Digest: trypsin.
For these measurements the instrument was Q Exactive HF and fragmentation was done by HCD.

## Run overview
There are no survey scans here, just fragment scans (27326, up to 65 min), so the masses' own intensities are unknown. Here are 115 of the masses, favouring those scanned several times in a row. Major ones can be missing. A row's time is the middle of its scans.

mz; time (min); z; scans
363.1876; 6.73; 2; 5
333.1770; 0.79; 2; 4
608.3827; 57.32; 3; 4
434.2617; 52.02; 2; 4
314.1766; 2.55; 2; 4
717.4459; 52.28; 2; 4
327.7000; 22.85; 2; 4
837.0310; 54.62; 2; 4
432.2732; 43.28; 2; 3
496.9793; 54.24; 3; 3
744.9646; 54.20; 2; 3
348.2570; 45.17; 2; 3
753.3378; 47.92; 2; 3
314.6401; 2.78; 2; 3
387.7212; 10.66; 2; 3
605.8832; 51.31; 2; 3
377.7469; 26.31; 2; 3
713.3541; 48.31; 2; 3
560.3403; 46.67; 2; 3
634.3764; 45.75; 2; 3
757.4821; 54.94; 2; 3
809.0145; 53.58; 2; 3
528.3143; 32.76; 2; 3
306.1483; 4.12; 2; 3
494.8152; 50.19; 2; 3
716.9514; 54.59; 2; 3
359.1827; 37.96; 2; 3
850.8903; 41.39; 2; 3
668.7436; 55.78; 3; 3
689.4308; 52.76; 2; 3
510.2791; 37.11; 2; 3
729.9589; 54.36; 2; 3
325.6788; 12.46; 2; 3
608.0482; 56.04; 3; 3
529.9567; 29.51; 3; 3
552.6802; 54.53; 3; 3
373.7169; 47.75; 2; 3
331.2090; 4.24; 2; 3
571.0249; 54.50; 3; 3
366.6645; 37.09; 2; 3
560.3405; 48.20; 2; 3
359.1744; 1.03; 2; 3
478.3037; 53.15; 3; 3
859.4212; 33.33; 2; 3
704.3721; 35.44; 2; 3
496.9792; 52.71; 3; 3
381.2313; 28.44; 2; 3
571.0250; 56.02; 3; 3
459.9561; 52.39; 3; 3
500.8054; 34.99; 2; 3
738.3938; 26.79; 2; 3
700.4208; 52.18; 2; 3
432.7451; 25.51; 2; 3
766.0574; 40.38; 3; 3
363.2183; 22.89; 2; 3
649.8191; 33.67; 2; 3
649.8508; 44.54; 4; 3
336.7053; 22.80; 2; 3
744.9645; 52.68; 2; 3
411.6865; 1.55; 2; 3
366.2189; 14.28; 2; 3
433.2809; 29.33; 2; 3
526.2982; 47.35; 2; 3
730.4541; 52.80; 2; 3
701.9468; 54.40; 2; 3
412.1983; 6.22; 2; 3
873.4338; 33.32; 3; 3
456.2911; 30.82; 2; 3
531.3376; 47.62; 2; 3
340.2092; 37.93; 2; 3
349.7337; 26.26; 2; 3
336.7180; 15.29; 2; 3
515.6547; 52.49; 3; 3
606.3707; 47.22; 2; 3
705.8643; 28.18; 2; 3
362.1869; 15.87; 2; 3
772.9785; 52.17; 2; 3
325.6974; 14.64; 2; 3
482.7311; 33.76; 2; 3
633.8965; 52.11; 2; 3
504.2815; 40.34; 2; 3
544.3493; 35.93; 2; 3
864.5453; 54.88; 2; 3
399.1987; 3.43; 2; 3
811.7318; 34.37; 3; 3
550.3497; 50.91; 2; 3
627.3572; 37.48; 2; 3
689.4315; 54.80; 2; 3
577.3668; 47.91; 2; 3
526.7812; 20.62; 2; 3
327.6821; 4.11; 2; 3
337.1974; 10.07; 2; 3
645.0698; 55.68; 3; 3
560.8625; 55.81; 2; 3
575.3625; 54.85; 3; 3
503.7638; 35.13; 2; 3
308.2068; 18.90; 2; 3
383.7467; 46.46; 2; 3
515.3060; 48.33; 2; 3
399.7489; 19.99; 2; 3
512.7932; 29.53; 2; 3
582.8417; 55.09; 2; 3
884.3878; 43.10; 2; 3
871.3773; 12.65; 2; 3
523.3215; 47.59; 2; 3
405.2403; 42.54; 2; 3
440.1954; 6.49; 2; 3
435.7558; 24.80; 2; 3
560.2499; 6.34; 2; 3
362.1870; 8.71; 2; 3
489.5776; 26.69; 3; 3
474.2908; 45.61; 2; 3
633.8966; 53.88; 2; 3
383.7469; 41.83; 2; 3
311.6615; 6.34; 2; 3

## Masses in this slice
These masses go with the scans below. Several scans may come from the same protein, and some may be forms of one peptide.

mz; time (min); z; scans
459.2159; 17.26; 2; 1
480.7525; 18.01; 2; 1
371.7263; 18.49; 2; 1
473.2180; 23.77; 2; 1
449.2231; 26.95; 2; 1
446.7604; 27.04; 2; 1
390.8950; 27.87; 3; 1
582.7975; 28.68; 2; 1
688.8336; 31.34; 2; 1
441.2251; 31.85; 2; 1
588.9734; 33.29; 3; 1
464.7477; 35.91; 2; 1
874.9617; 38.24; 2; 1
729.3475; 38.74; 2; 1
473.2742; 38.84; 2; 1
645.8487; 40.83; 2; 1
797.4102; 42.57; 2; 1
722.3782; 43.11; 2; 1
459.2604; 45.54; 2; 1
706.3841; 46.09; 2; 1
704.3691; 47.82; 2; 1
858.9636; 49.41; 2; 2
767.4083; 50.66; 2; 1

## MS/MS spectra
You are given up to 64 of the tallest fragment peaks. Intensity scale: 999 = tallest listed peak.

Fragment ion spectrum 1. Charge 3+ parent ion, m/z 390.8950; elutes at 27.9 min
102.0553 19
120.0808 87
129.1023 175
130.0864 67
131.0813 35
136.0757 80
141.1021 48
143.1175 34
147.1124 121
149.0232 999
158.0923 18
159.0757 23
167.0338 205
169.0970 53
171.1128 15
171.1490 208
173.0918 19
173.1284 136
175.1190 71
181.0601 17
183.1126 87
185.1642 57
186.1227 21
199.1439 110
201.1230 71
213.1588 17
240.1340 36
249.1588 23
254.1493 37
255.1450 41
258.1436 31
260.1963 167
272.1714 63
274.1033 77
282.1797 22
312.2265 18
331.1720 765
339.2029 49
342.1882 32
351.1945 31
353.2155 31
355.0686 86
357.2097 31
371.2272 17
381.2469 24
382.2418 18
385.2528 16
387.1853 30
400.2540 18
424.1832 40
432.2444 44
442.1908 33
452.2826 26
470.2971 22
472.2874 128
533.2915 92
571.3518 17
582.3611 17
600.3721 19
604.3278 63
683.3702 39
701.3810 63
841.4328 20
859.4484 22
Fragment matches: a2 = 171.1490, y1-H2O = 129.1023, y2 = 260.1963, y1 = 147.1124, b2 = 199.1439, y5 = 533.2915, TGD internal = 274.1033, y1-NH3 = 130.0864, y7 = 701.3810, y6 = 604.3278, y4 = 432.2444, y7-H2O = 683.3702, APA internal = 240.1340, PATGD internal = 442.1908, y7-H2O^2+ = 342.1882, y3-H2O = 357.2097, y5-H2O^2+ = 258.1436, y7^2+ = 351.1945, TGDL internal = 387.1853, b5-H2O = 452.2826, b4-H2O = 381.2469, y9 = 859.4484, b5 = 470.2971, y9-H2O = 841.4328, b3 = 312.2265, VISA internal = 371.2272
Best candidate: VVISAPATGDLK (confidence 99%)

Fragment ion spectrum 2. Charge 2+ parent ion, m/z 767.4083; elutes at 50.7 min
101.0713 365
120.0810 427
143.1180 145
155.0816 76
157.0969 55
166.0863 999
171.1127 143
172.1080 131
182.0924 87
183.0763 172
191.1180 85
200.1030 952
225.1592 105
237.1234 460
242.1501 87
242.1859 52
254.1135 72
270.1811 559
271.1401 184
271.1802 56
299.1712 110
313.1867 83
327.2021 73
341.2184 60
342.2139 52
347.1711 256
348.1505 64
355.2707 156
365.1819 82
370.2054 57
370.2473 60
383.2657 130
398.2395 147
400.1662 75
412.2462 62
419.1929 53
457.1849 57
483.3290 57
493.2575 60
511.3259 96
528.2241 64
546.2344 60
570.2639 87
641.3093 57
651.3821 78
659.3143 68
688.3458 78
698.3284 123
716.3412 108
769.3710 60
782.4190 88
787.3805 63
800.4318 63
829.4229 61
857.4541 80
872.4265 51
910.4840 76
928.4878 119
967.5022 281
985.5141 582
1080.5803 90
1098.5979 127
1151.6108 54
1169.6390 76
Fragment matches: y1 = 166.0863, AQ internal = 200.1030, b12 = 985.5141, b3 = 270.1811, y2 = 237.1234, immonium F = 120.0810, immonium Q = 101.0713, b12-H2O = 967.5022, y3-H2O = 347.1711, AQA internal = 271.1401, a4 = 355.2707, GI-CO internal = 143.1180, GI internal = 171.1127, AQ-CO internal = 172.1080, b4 = 383.2657, b13 = 1098.5979, b11 = 928.4878, IGAG internal = 299.1712, b6 = 511.3259, b13-H2O = 1080.5803, b9-H2O = 782.4190, IGA internal = 242.1501, IAQ internal = 313.1867, y3 = 365.1819, b10 = 857.4541, b8-H2O = 651.3821, b14 = 1169.6390, b11-H2O = 910.4840, b9 = 800.4318, GIIG internal = 341.2184, GIAQ internal = 370.2054, a6 = 483.3290, b2 = 157.0969, y4-NH3 = 419.1929, a3 = 242.1859
Best candidate: VGIIGAGTMGAGIAQAF (confidence 99%)

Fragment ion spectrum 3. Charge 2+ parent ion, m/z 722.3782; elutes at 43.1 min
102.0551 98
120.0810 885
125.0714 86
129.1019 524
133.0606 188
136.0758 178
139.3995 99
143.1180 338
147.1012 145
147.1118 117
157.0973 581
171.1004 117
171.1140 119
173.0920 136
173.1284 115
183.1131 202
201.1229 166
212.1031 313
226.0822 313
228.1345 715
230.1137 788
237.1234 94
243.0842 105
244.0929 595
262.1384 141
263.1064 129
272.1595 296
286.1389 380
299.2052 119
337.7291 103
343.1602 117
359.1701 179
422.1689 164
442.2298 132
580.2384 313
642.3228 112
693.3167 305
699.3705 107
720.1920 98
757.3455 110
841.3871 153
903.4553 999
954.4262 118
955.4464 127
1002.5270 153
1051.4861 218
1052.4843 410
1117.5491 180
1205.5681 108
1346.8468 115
Fragment matches: y7 = 903.4553, b3 = 228.1345, b2 = 157.0973, a2 = 129.1019, AVD internal = 286.1389, y5 = 693.3167, y9 = 1117.5491, y8 = 1002.5270, y2 = 262.1384, b5 = 442.2298, y1 = 147.1118, PIW(diox)NV internal = 642.3228, PIW(diox)NVD internal = 757.3455
Best candidate: GVAVDVPIW(diox)NVDK (confidence 85%)

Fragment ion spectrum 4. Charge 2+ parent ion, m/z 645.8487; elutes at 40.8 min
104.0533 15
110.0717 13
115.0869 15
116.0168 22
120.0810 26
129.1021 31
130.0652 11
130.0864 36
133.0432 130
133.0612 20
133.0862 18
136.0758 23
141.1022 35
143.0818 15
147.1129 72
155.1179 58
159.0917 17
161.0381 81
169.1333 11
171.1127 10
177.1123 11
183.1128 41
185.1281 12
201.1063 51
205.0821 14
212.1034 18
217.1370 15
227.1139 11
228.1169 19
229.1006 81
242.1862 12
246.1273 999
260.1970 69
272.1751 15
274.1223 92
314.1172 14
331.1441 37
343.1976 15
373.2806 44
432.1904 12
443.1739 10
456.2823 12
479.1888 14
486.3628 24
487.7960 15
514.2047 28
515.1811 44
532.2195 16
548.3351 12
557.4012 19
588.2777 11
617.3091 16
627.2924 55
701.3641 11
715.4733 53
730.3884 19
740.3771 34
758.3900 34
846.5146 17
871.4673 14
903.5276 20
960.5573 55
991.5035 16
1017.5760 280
Fragment matches: a2 = 246.1273, y11 = 1017.5760, a1 = 133.0432, b2 = 274.1223, y1 = 147.1129, y2 = 260.1970, y10 = 960.5573, y7 = 715.4733, y3 = 373.2806, b3 = 331.1441, y1-NH3 = 130.0864, y1-H2O = 129.1021, y4 = 486.3628, y9 = 903.5276, y5 = 557.4012, y8 = 846.5146, immonium M = 104.0533, GTAL internal = 343.1976, y2-H2O = 242.1862, AL internal = 185.1281, IG internal = 171.1127
Best candidate: C(cam)IGGGMGTALILK (confidence 99%)

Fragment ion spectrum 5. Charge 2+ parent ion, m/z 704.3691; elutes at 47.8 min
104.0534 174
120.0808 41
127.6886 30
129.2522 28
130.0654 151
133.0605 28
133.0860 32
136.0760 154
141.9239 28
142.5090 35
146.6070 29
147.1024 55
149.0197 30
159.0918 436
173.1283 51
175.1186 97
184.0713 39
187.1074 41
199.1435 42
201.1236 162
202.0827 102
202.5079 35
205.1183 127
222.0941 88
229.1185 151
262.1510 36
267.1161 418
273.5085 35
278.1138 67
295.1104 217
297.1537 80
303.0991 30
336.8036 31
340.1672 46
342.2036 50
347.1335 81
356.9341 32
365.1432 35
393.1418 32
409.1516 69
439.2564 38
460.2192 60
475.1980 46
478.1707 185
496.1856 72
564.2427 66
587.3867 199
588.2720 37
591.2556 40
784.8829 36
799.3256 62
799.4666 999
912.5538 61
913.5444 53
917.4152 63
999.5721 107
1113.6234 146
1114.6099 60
Fragment matches: y7 = 799.4666, a2 = 267.1161, b2 = 295.1104, y5 = 587.3867, b4-H2O = 478.1707, immonium M = 104.0534, SI internal = 201.1236, immonium Y = 136.0760, DL internal = 229.1185, y10 = 1113.6234, NS internal = 202.0827, y1 = 175.1186, YNS-H2O internal = 347.1335, b4 = 496.1856, b3 = 409.1516, YN internal = 278.1138, y8 = 912.5538, SI-CO internal = 173.1283, DLL internal = 342.2036, VS internal = 187.1074, b5-H2O = 591.2556, NS-H2O internal = 184.0713, IPDL internal = 439.2564, y2 = 262.1510, YNS internal = 365.1432
Best candidate: MYNSIPDLLVSR (confidence 99%)

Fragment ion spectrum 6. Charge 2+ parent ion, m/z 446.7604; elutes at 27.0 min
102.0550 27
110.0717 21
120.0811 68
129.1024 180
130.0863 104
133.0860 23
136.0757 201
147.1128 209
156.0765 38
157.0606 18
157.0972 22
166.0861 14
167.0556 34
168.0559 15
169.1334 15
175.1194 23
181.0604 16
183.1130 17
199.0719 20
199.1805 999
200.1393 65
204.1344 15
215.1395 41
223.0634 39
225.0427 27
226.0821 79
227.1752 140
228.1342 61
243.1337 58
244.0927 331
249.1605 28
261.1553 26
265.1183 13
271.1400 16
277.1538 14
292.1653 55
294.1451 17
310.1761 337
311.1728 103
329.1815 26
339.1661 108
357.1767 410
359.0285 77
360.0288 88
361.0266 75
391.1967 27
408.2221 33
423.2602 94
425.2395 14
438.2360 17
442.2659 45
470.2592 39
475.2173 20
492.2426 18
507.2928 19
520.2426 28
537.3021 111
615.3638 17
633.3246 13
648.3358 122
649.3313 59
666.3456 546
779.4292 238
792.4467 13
Fragment matches: a2 = 199.1805, y5 = 666.3456, IEN internal = 357.1767, y2 = 310.1761, EN internal = 244.0927, y6 = 779.4292, y1 = 147.1128, immonium Y = 136.0757, y1-H2O = 129.1024, b2 = 227.1752, y5-H2O = 648.3358, y4 = 537.3021, IEN-H2O internal = 339.1661, y1-NH3 = 130.0863, y3 = 423.2602, EN-H2O internal = 226.0821, NL-CO internal = 200.1393, NL internal = 228.1342, IE internal = 243.1337, y2-H2O = 292.1653, a4 = 442.2659, IE-CO internal = 215.1395, b4 = 470.2592, ENLY internal = 520.2426, LY-CO internal = 249.1605, immonium E = 102.0550, NLY internal = 391.1967, LY internal = 277.1538
Best candidate: LIENLYK (confidence 99%)
Probable second peptide in the scan: VGNIVFGGK, charge 2, m/z 445.76; its peaks: b2 = 157.0972, y2 = 204.1344, y3 = 261.1553, b3 = 271.1400, y4 = 408.2221, y5 = 507.2928

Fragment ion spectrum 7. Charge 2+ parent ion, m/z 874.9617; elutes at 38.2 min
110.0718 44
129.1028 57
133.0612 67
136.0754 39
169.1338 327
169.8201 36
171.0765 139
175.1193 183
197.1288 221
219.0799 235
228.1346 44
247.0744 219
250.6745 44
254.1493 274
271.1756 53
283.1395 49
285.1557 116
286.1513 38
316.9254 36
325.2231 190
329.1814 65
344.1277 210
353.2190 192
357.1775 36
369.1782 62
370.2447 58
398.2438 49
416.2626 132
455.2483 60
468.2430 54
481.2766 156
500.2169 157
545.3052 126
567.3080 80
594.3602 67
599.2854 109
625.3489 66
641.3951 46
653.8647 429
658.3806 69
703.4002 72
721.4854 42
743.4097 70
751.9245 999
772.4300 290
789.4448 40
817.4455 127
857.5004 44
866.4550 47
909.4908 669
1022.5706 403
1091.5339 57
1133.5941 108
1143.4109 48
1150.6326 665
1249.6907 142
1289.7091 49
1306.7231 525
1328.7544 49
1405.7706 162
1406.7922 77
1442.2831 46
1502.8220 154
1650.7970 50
Fragment matches: y13^2+ = 751.9245, y7 = 909.4908, y9 = 1150.6326, y11 = 1306.7231, y11^2+ = 653.8647, y8 = 1022.5706, PV-CO internal = 169.1338, y6 = 772.4300, PVG internal = 254.1493, a2 = 219.0799, PV internal = 197.1288, b2 = 247.0744, b3 = 344.1277, PVGV internal = 353.2190, y1 = 175.1193, b5 = 500.2169, PVGVQ internal = 481.2766, y10 = 1249.6907, y3 = 416.2626, y14^2+ = 817.4455, y4 = 545.3052, GVQ internal = 285.1557, b6 = 599.2854, y9-NH3^2+ = 567.3080, y12^2+ = 703.4002, y13-NH3^2+ = 743.4097, PVGVQI internal = 594.3602, y10^2+ = 625.3489, y7^2+ = 455.2483, b10 = 1091.5339, VQ internal = 228.1346, immonium H = 110.0718, y2-NH3 = 286.1513, NIE internal = 357.1775
Best candidate: DMPVGVQIHNIELQR (confidence 99%)

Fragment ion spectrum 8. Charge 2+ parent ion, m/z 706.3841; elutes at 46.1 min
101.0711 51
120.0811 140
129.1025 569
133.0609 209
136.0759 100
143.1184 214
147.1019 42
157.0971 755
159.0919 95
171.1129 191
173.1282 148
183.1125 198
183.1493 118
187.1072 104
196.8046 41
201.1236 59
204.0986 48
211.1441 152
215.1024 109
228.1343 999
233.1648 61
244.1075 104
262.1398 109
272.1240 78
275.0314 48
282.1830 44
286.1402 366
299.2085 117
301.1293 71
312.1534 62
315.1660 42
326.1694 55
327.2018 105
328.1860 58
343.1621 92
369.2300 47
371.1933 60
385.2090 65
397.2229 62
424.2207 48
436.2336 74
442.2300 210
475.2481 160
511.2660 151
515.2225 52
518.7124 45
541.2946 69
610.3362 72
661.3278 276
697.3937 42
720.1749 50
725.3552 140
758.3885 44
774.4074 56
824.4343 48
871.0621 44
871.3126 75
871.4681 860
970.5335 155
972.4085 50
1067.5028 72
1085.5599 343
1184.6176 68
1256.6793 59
Compared with scan 3, this peptide measures about 31.99 Da lighter. Recurring here: that scan's b2, b3, b5 and y2. Moved by the same mass: scan 3's y5 to 661.3278, y7 to 871.4681, y8 to 970.5335, y9 to 1085.5599.
Fragment matches: b3 = 228.1343, y7 = 871.4681, b2 = 157.0971, a2 = 129.1025, AVD internal = 286.1402, y9 = 1085.5599, y5 = 661.3278, VA-CO internal = 143.1184, b5 = 442.2300, VA internal = 171.1129, y4 = 475.2481, y8 = 970.5335, PI internal = 211.1441, PIWN internal = 511.2660, PIWNVD internal = 725.3552, PI-CO internal = 183.1493, a4 = 299.2085, VD internal = 215.1024, y2 = 262.1398, b4 = 327.2018, VD-CO internal = 187.1072, immonium W = 159.0919, y7^2+ = 436.2336, PIWNV internal = 610.3362, WN internal = 301.1293, b6 = 541.2946, y10 = 1184.6176, VAVD internal = 385.2090, DVP internal = 312.1534, PIW internal = 397.2229, y6 = 774.4074, WNVD internal = 515.2225, b5-H2O = 424.2207
Best candidate: GVAVDVPIWNVDK (confidence 99%)

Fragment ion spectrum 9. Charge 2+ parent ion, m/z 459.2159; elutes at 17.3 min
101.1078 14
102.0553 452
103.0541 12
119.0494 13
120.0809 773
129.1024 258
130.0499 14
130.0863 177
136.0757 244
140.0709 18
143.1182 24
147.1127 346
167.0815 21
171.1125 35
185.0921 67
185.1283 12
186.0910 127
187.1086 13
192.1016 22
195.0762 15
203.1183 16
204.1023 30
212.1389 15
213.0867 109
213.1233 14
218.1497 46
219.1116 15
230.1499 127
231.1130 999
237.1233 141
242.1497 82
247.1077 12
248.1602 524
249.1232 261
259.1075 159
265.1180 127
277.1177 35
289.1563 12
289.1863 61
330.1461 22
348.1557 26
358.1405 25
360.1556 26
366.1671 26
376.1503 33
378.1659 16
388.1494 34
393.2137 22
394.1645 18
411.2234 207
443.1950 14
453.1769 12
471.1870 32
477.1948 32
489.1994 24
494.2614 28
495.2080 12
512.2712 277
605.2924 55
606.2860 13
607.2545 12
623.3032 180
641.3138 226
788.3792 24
Fragment matches: immonium F = 120.0809, y2 = 248.1602, a1 = 102.0553, y1 = 147.1127, y4 = 512.2712, a2 = 249.1232, y1-H2O = 129.1024, immonium Y = 136.0757, y5 = 641.3138, y3 = 411.2234, y5-H2O = 623.3032, y1-NH3 = 130.0863, b2-H2O = 259.1075, TY-CO internal = 237.1233, y2-H2O = 230.1499, TY internal = 265.1180, b2 = 277.1177, b3-H2O = 388.1494, y4-H2O = 494.2614, TYT-H2O internal = 348.1557, TYT internal = 366.1671, b4-H2O = 489.1994, y6 = 788.3792, y3-H2O = 393.2137, a3 = 378.1659, immonium K = 101.1078, TY-H2O internal = 247.1077, ETYT internal = 495.2080
Best candidate: EFETYTK (confidence 99%)

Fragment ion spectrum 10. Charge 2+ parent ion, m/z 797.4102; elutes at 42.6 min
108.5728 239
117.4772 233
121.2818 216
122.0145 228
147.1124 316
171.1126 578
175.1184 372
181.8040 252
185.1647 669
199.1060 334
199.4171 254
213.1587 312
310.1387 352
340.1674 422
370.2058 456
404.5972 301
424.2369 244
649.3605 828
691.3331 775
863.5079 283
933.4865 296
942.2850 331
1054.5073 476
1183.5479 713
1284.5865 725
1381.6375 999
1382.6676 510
Fragment matches: y11 = 1381.6375, y5 = 649.3605, y11^2+ = 691.3331, y10 = 1284.5865, y9 = 1183.5479, a2 = 185.1647, PT-CO internal = 171.1126, y8 = 1054.5073, y1 = 175.1184, PT internal = 199.1060, b2 = 213.1587
Best candidate: VIPTEEEFPYTIR (confidence 99%)

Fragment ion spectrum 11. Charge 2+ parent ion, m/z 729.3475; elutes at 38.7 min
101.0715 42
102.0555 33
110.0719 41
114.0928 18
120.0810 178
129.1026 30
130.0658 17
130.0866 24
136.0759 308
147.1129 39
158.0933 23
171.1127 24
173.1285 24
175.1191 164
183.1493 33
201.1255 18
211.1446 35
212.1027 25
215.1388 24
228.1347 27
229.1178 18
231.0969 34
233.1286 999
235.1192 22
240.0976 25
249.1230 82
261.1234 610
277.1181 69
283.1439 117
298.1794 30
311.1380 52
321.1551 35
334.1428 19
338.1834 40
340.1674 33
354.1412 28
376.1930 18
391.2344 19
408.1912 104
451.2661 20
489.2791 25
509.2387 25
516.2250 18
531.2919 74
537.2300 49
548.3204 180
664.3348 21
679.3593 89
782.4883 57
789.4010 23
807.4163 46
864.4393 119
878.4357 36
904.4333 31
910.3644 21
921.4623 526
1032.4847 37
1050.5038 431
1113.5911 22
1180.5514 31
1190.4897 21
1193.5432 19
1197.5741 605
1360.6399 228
Fragment matches: a2 = 233.1286, b2 = 261.1234, y10 = 1197.5741, y8 = 921.4623, y9 = 1050.5038, immonium Y = 136.0759, y11 = 1360.6399, y4 = 548.3204, immonium F = 120.0810, y1 = 175.1191, y7 = 864.4393, YF-CO internal = 283.1439, b3 = 408.1912, y5 = 679.3593, FE-CO internal = 249.1230, y4-NH3 = 531.2919, FE internal = 277.1181, YF internal = 311.1380, b4 = 537.2300, y6 = 807.4163, immonium Q = 101.0715, y2 = 338.1834, y9-H2O = 1032.4847, y2-NH3 = 321.1551, PI internal = 211.1446, PI-CO internal = 183.1493, immonium E = 102.0555, y8-NH3 = 904.4333, y10-NH3 = 1180.5514, a4 = 509.2387, y1-NH3 = 158.0933, y3 = 451.2661
Best candidate: PYFEGGQMPIYR (confidence 99%)

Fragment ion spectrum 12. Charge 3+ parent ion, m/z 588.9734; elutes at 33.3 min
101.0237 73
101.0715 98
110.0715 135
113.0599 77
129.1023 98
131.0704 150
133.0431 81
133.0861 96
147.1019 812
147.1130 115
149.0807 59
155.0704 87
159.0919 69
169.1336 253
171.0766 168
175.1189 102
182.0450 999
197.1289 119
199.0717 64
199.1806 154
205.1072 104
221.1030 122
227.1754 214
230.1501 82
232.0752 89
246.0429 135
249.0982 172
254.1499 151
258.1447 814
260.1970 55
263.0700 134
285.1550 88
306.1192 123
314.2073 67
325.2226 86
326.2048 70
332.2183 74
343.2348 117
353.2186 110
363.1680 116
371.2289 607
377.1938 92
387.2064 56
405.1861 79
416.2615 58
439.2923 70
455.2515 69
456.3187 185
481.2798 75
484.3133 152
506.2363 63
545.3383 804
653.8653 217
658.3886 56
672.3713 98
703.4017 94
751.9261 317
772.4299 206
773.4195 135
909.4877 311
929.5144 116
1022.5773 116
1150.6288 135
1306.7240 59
Against scan 7, the neutral mass is about 15.99 Da heavier. The peaks in common include that scan's y7, y7^2+, y8, y9, y11, y11^2+, y12^2+ and y13^2+. Moved by the same mass: that scan's b2 to 263.0700.
Fragment matches: y13^2+ = 751.9261, y7 = 909.4877, y11^2+ = 653.8653, y6 = 772.4299, immonium H = 110.0715, y9 = 1150.6288, b2 = 263.0700, y8 = 1022.5773, y1 = 175.1189, immonium Q = 101.0715, y12^2+ = 703.4017, y7^2+ = 455.2515, b2-CH4SO = 199.0717, y11 = 1306.7240, y3 = 416.2615, y5 = 658.3886
Best candidate: DM(ox)PVGVQIHNIELQR (confidence 99%)

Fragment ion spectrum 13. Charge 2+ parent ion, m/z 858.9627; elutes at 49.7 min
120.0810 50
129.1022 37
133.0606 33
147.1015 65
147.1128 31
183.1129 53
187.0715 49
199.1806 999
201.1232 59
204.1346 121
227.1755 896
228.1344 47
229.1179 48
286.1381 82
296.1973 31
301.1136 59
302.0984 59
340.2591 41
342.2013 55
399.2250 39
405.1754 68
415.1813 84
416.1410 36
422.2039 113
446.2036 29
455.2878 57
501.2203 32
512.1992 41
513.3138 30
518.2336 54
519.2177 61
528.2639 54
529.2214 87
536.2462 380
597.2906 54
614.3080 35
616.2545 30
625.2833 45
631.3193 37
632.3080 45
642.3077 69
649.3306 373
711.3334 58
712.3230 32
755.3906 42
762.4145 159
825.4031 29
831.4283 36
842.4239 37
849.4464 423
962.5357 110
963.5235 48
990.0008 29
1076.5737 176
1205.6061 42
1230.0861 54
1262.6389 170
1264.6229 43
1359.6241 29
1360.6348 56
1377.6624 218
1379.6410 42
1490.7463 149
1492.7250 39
Fragment matches: a2 = 199.1806, b2 = 227.1755, y7 = 849.4464, y4 = 536.2462, y5 = 649.3306, y12 = 1377.6624, y9 = 1076.5737, y11 = 1262.6389, y6 = 762.4145, y13 = 1490.7463, y2 = 204.1346, y3 = 422.2039, y8 = 962.5357, LDGE internal = 415.1813, LDG internal = 286.1381, y3-NH3 = 405.1754, y4-NH3 = 519.2177, LS internal = 201.1232, DGE internal = 302.0984, GEN internal = 301.1136, b4 = 455.2878, y12-NH3 = 1360.6348, LLD internal = 342.2013, y4-H2O = 518.2336, LS-H2O internal = 183.1129, GE internal = 187.0715, LD internal = 229.1179, NL internal = 228.1344, y5-NH3 = 632.3080, y10 = 1205.6061, b7 = 755.3906, b3 = 340.2591, LLDG internal = 399.2250, y1-H2O = 129.1022, y7-H2O = 831.4283, DGEN internal = 416.1410, y1 = 147.1128, INW(diox) internal = 446.2036
Best candidate: ILLDGENLSIINW(diox)GK (confidence 90%)

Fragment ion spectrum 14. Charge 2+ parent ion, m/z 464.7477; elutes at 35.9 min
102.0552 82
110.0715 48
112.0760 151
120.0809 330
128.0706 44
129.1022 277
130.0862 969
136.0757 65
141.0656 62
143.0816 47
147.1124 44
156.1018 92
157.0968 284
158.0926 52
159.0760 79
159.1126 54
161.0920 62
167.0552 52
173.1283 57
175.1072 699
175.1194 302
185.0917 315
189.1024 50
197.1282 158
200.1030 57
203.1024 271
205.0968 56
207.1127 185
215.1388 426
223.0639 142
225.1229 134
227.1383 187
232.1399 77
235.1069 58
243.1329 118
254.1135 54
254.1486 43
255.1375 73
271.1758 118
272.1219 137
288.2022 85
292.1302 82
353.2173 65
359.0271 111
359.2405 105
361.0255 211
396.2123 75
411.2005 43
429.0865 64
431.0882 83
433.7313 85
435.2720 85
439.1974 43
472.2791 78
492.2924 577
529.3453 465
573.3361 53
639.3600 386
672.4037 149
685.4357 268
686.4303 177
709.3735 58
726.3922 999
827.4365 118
Fragment matches: y6 = 726.3922, a2 = 175.1072, y4 = 492.2924, y5 = 639.3600, immonium F = 120.0809, b2-H2O = 185.0917, y1 = 175.1194, b2 = 203.1024, SF-CO internal = 207.1127, b3-H2O = 272.1219, y7 = 827.4365, y2-NH3 = 271.1758, y3 = 435.2720, y2 = 288.2022, SFG internal = 292.1302, SF internal = 235.1069, FG internal = 205.0968, y1-NH3 = 158.0926, SFGF internal = 439.1974
Best candidate: TTSFGFIR (confidence 99%)

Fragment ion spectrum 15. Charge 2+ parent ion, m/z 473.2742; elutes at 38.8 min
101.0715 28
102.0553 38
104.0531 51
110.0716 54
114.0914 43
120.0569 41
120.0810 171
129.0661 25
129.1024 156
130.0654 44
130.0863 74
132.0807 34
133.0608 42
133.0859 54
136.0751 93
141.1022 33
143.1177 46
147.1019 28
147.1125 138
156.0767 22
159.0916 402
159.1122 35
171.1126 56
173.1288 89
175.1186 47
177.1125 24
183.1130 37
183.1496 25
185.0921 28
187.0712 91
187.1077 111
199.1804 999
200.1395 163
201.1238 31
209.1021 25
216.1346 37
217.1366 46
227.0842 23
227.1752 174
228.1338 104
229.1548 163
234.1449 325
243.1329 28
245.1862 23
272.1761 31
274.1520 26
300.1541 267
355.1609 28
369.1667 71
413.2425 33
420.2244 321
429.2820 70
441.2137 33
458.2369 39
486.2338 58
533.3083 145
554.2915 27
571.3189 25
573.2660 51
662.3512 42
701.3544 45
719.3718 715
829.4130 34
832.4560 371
Fragment matches: a2 = 199.1804, y6 = 719.3718, immonium W = 159.0916, y7 = 832.4560, y2 = 234.1449, y3 = 420.2244, LGE internal = 300.1541, b2 = 227.1752, y1-H2O = 129.1024, y4 = 533.3083, y1 = 147.1125, GE internal = 187.0712, y1-NH3 = 130.0863, GELW internal = 486.2338, LG internal = 171.1126, LG-CO internal = 143.1177, y5 = 662.3512, immonium E = 102.0553, y2-H2O = 216.1346, b4 = 413.2425, EL internal = 243.1329
Best candidate: ILGELWSK (confidence 99%)

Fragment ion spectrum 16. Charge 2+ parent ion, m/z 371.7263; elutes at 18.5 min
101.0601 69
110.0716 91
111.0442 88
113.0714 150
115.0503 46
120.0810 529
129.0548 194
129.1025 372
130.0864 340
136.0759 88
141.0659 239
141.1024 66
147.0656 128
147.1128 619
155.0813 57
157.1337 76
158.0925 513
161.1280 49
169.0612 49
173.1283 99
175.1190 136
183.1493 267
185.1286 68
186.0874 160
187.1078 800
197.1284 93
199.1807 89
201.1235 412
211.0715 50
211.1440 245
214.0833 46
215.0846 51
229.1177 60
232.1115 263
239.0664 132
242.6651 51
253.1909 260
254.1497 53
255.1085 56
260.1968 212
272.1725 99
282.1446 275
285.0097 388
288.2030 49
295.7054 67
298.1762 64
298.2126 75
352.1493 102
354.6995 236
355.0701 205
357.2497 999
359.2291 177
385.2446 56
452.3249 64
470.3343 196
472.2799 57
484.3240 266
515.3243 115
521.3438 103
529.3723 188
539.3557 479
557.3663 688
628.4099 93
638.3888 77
Fragment matches: y3 = 357.2497, y5 = 557.3663, y1 = 147.1128, a2 = 158.0925, y5-H2O = 539.3557, y1-H2O = 129.1025, y1-NH3 = 130.0864, y2 = 260.1968, y4 = 470.3343, b2 = 186.0874, y4-H2O = 452.3249, SLP internal = 298.1762, b3-H2O = 255.1085, b2-NH3 = 169.0612
Best candidate: NASLPLK (confidence 99%)

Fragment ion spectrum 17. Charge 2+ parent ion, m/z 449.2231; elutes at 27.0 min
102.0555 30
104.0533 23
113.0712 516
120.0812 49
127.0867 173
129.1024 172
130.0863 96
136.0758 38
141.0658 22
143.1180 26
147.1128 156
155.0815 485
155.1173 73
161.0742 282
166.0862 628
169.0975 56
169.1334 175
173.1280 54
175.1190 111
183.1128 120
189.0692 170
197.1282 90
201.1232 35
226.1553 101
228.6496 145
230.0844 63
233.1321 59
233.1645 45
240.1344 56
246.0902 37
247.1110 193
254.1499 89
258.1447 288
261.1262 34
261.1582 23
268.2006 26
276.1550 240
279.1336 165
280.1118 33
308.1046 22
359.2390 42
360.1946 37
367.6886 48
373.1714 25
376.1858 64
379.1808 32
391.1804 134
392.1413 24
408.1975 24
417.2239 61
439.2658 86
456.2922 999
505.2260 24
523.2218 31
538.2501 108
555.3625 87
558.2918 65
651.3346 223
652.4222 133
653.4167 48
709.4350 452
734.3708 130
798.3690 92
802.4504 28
Fragment matches: y2-H2O = 258.1447, y2 = 276.1550, y5 = 651.3346, b2 = 247.1110, y1-H2O = 129.1024, y1 = 147.1128, y3 = 391.1804, y6-CH4SO = 734.3708, b2-CH4SO = 183.1128, y4 = 538.2501, y1-NH3 = 130.0863, y6 = 798.3690, b5-CH4SO = 558.2918, LFD internal = 376.1858, precursor-CH4SO^2+ = 417.2239, immonium F = 120.0812, b3 = 360.1946, M(ox)LFD internal = 523.2218, immonium E = 102.0555, y3-H2O = 373.1714, M(ox)LF internal = 408.1975, FDE internal = 392.1413, LFDE internal = 505.2260, immonium M = 104.0533
Best candidate: VM(ox)LFDEK (confidence 99%)

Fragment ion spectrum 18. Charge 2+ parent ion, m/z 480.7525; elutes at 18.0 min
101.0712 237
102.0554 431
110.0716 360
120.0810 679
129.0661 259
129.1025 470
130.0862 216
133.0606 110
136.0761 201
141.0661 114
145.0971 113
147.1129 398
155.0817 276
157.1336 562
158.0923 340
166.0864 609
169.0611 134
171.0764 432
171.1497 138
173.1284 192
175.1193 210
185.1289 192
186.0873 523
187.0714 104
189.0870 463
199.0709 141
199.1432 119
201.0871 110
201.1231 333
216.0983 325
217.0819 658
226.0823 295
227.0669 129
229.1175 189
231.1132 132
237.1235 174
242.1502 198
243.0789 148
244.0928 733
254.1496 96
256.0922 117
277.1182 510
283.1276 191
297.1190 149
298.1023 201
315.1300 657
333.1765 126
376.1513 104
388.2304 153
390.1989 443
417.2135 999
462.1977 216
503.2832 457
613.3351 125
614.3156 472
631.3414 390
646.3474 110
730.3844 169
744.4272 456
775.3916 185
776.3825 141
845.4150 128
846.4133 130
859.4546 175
Fragment matches: GGE internal = 244.0928, b2 = 217.0819, y6-NH3 = 614.3156, y1-H2O = 129.1025, a2 = 189.0870, y5 = 503.2832, y7 = 744.4272, y4 = 390.1989, immonium E = 102.0554, y1 = 147.1129, y6 = 631.3414, GGE-H2O internal = 226.0823, immonium Q = 101.0712, y1-NH3 = 130.0862, y8 = 859.4546, b2-H2O = 199.0709, y3 = 333.1765, y6-H2O = 613.3351
Best candidate: TDIQLGGEK (confidence 99%)

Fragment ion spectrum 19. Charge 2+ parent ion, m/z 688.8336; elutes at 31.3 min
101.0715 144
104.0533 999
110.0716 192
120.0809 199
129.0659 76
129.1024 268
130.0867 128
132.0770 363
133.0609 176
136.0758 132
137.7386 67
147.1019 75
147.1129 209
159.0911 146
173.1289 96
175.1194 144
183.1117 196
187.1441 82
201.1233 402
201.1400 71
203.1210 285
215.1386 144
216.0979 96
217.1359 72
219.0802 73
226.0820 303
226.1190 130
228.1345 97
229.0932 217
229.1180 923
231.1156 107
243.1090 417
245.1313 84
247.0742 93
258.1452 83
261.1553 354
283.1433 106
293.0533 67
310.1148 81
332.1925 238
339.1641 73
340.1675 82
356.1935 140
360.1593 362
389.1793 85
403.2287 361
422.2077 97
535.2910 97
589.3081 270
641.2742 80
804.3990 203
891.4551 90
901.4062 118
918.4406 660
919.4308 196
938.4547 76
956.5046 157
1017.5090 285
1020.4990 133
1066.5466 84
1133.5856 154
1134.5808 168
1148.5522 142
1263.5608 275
Fragment matches: immonium M = 104.0533, b2 = 229.1180, y8 = 918.4406, a2 = 201.1233, b3 = 360.1593, y4 = 403.2287, y2 = 261.1553, y9 = 1017.5090, MV-CO internal = 203.1210, y5 = 589.3081, y1-H2O = 129.1024, y3 = 332.1925, NN internal = 229.0932, y1 = 147.1129, y7 = 804.3990, immonium W = 159.0911, y10 = 1148.5522, y1-NH3 = 130.0867, MV internal = 231.1156, NT internal = 216.0979, DM internal = 247.0742, DM-CO internal = 219.0802
Best candidate: IDMVNNTWAANK (confidence 99%)

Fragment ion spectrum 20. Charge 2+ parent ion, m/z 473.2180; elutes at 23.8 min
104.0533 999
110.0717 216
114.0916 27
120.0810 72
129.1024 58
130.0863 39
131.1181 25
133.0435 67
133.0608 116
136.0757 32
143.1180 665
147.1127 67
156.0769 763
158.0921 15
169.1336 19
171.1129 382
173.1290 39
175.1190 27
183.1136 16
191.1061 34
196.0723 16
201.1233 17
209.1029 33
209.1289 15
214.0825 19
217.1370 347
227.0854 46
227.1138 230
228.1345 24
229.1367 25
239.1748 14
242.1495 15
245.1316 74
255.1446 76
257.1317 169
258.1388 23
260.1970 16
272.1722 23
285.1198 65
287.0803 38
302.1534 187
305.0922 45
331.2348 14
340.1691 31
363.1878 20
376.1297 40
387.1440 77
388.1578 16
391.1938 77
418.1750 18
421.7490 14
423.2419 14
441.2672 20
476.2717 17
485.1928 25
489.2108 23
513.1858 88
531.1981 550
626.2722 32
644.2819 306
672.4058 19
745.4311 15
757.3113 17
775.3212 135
Fragment matches: immonium M = 104.0533, y1 = 156.0769, a2 = 143.1180, y5 = 531.1981, b2 = 171.1129, LM-CO internal = 217.1370, y6 = 644.2819, y2 = 227.1138, immonium H = 110.0717, b3 = 302.1534, y7 = 775.3212, y5-H2O = 513.1858, y3 = 387.1440, LM internal = 245.1316, immonium C(cam) = 133.0435, GSC(cam) internal = 305.0922, GSC(cam)A internal = 376.1297, GSC(cam)-H2O internal = 287.0803, y2-H2O = 209.1029, y6-H2O = 626.2722, LGSC(cam) internal = 418.1750, y7-H2O = 757.3113
Best candidate: GLMLGSC(cam)AH (confidence 99%)

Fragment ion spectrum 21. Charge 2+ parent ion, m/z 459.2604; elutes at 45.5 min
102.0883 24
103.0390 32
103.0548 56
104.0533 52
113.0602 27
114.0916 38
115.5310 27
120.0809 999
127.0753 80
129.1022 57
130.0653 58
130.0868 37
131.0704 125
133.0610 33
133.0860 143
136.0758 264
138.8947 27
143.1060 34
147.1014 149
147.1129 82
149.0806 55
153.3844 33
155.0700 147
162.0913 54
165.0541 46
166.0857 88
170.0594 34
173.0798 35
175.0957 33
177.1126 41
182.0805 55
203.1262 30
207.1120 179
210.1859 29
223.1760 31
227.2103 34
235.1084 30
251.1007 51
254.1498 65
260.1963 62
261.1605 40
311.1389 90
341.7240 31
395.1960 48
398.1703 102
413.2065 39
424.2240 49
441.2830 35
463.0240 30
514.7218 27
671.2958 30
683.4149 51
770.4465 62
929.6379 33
Fragment matches: immonium F = 120.0809, immonium Y = 136.0758, a2 = 207.1120, b3 = 398.1703, YF internal = 311.1389, y1 = 147.1129, y2 = 260.1963, y6 = 770.4465, y1-H2O = 129.1022, y5 = 683.4149, SY internal = 251.1007, YFL internal = 424.2240, FL internal = 261.1605, y1-NH3 = 130.0868, b2 = 235.1084
Best candidate: FSYFLIK (confidence 90%)

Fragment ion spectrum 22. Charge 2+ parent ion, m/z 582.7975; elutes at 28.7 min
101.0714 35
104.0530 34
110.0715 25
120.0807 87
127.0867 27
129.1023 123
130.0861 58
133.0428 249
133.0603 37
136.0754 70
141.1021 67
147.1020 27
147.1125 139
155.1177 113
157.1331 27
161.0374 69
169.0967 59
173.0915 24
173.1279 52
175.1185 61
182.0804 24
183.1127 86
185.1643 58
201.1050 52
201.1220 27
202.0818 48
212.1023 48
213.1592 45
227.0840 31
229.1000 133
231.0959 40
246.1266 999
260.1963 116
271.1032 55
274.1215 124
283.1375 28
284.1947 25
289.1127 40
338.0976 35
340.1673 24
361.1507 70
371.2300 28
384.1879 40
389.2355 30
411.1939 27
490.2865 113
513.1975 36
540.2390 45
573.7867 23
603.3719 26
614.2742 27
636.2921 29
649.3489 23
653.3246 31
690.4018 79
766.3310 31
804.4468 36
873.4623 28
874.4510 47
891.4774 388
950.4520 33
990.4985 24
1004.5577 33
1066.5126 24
Fragment matches: a2 = 246.1266, y8 = 891.4774, a1 = 133.0428, y1 = 147.1125, b2 = 274.1215, y1-H2O = 129.1023, y2 = 260.1963, y4 = 490.2865, LS-H2O internal = 183.1127, y6 = 690.4018, b3 = 361.1507, y1-NH3 = 130.0861, SNS-H2O internal = 271.1032, LS-CO internal = 173.1279, SN internal = 202.0818, y8-NH3 = 874.4510, SNS internal = 289.1127, TE internal = 231.0959, y7 = 804.4468, y9 = 1004.5577, y3 = 389.2355, y3-H2O = 371.2300, y8-H2O = 873.4623, LS internal = 201.1220, y5 = 603.3719
Best candidate: C(cam)LSNSITELK (confidence 99%)

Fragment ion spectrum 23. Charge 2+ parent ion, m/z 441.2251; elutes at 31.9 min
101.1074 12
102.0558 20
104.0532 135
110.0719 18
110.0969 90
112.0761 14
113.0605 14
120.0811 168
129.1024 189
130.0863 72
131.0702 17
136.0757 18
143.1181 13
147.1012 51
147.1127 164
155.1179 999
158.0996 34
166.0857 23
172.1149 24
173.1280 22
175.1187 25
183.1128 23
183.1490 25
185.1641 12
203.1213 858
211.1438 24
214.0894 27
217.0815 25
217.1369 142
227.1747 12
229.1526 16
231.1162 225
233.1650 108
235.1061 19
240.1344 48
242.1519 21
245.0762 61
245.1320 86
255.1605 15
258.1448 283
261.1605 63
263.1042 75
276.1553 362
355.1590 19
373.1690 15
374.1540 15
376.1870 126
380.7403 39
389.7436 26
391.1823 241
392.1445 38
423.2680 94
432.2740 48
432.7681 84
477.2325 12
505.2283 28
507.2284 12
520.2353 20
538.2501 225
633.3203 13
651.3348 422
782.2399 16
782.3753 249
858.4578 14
Compared with scan 17, this peptide measures about 16.00 Da lighter. The peaks in common include that scan's y1, y2, y3, y4 and y5. Shifted by that mass: scan 17's b2 to 231.1162, y6 to 782.3753.
Fragment matches: a2 = 203.1213, y5 = 651.3348, y2 = 276.1553, y2-H2O = 258.1448, y6 = 782.3753, y3 = 391.1823, y4 = 538.2501, b2 = 231.1162, y1-H2O = 129.1024, immonium F = 120.0811, y1 = 147.1127, ML-CO internal = 217.1369, immonium M = 104.0532, LFD internal = 376.1870, LF-CO internal = 233.1650, ML internal = 245.1320, FD internal = 263.1042, y1-NH3 = 130.0863, LF internal = 261.1605, DE internal = 245.0762, FDE internal = 392.1445, LFDE internal = 505.2283, DE-CO internal = 217.0815, y4-H2O = 520.2353, immonium E = 102.0558, FD-CO internal = 235.1061, y3-H2O = 373.1690, y3-NH3 = 374.1540, y5-H2O = 633.3203, MLFD internal = 507.2284, immonium K = 101.1074
Best candidate: VMLFDEK (confidence 99%)

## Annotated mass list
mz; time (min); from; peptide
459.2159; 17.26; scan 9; EFETYTK
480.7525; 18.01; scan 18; TDIQLGGEK
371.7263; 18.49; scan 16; NASLPLK
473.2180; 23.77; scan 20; GLMLGSC(cam)AH
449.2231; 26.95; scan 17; VM(ox)LFDEK
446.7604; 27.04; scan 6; LIENLYK
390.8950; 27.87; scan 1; VVISAPATGDLK
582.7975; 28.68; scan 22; C(cam)LSNSITELK
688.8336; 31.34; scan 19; IDMVNNTWAANK
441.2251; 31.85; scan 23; VMLFDEK
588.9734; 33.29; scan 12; DM(ox)PVGVQIHNIELQR
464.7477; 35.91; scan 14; TTSFGFIR
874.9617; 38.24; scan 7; DMPVGVQIHNIELQR
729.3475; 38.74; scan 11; PYFEGGQMPIYR
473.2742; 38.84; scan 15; ILGELWSK
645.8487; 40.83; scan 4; C(cam)IGGGMGTALILK
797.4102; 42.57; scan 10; VIPTEEEFPYTIR
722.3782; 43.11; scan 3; GVAVDVPIW(diox)NVDK
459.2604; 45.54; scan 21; FSYFLIK
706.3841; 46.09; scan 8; GVAVDVPIWNVDK
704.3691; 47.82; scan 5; MYNSIPDLLVSR
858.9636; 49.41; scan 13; ILLDGENLSIINW(diox)GK
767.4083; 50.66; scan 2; VGIIGAGTMGAGIAQAF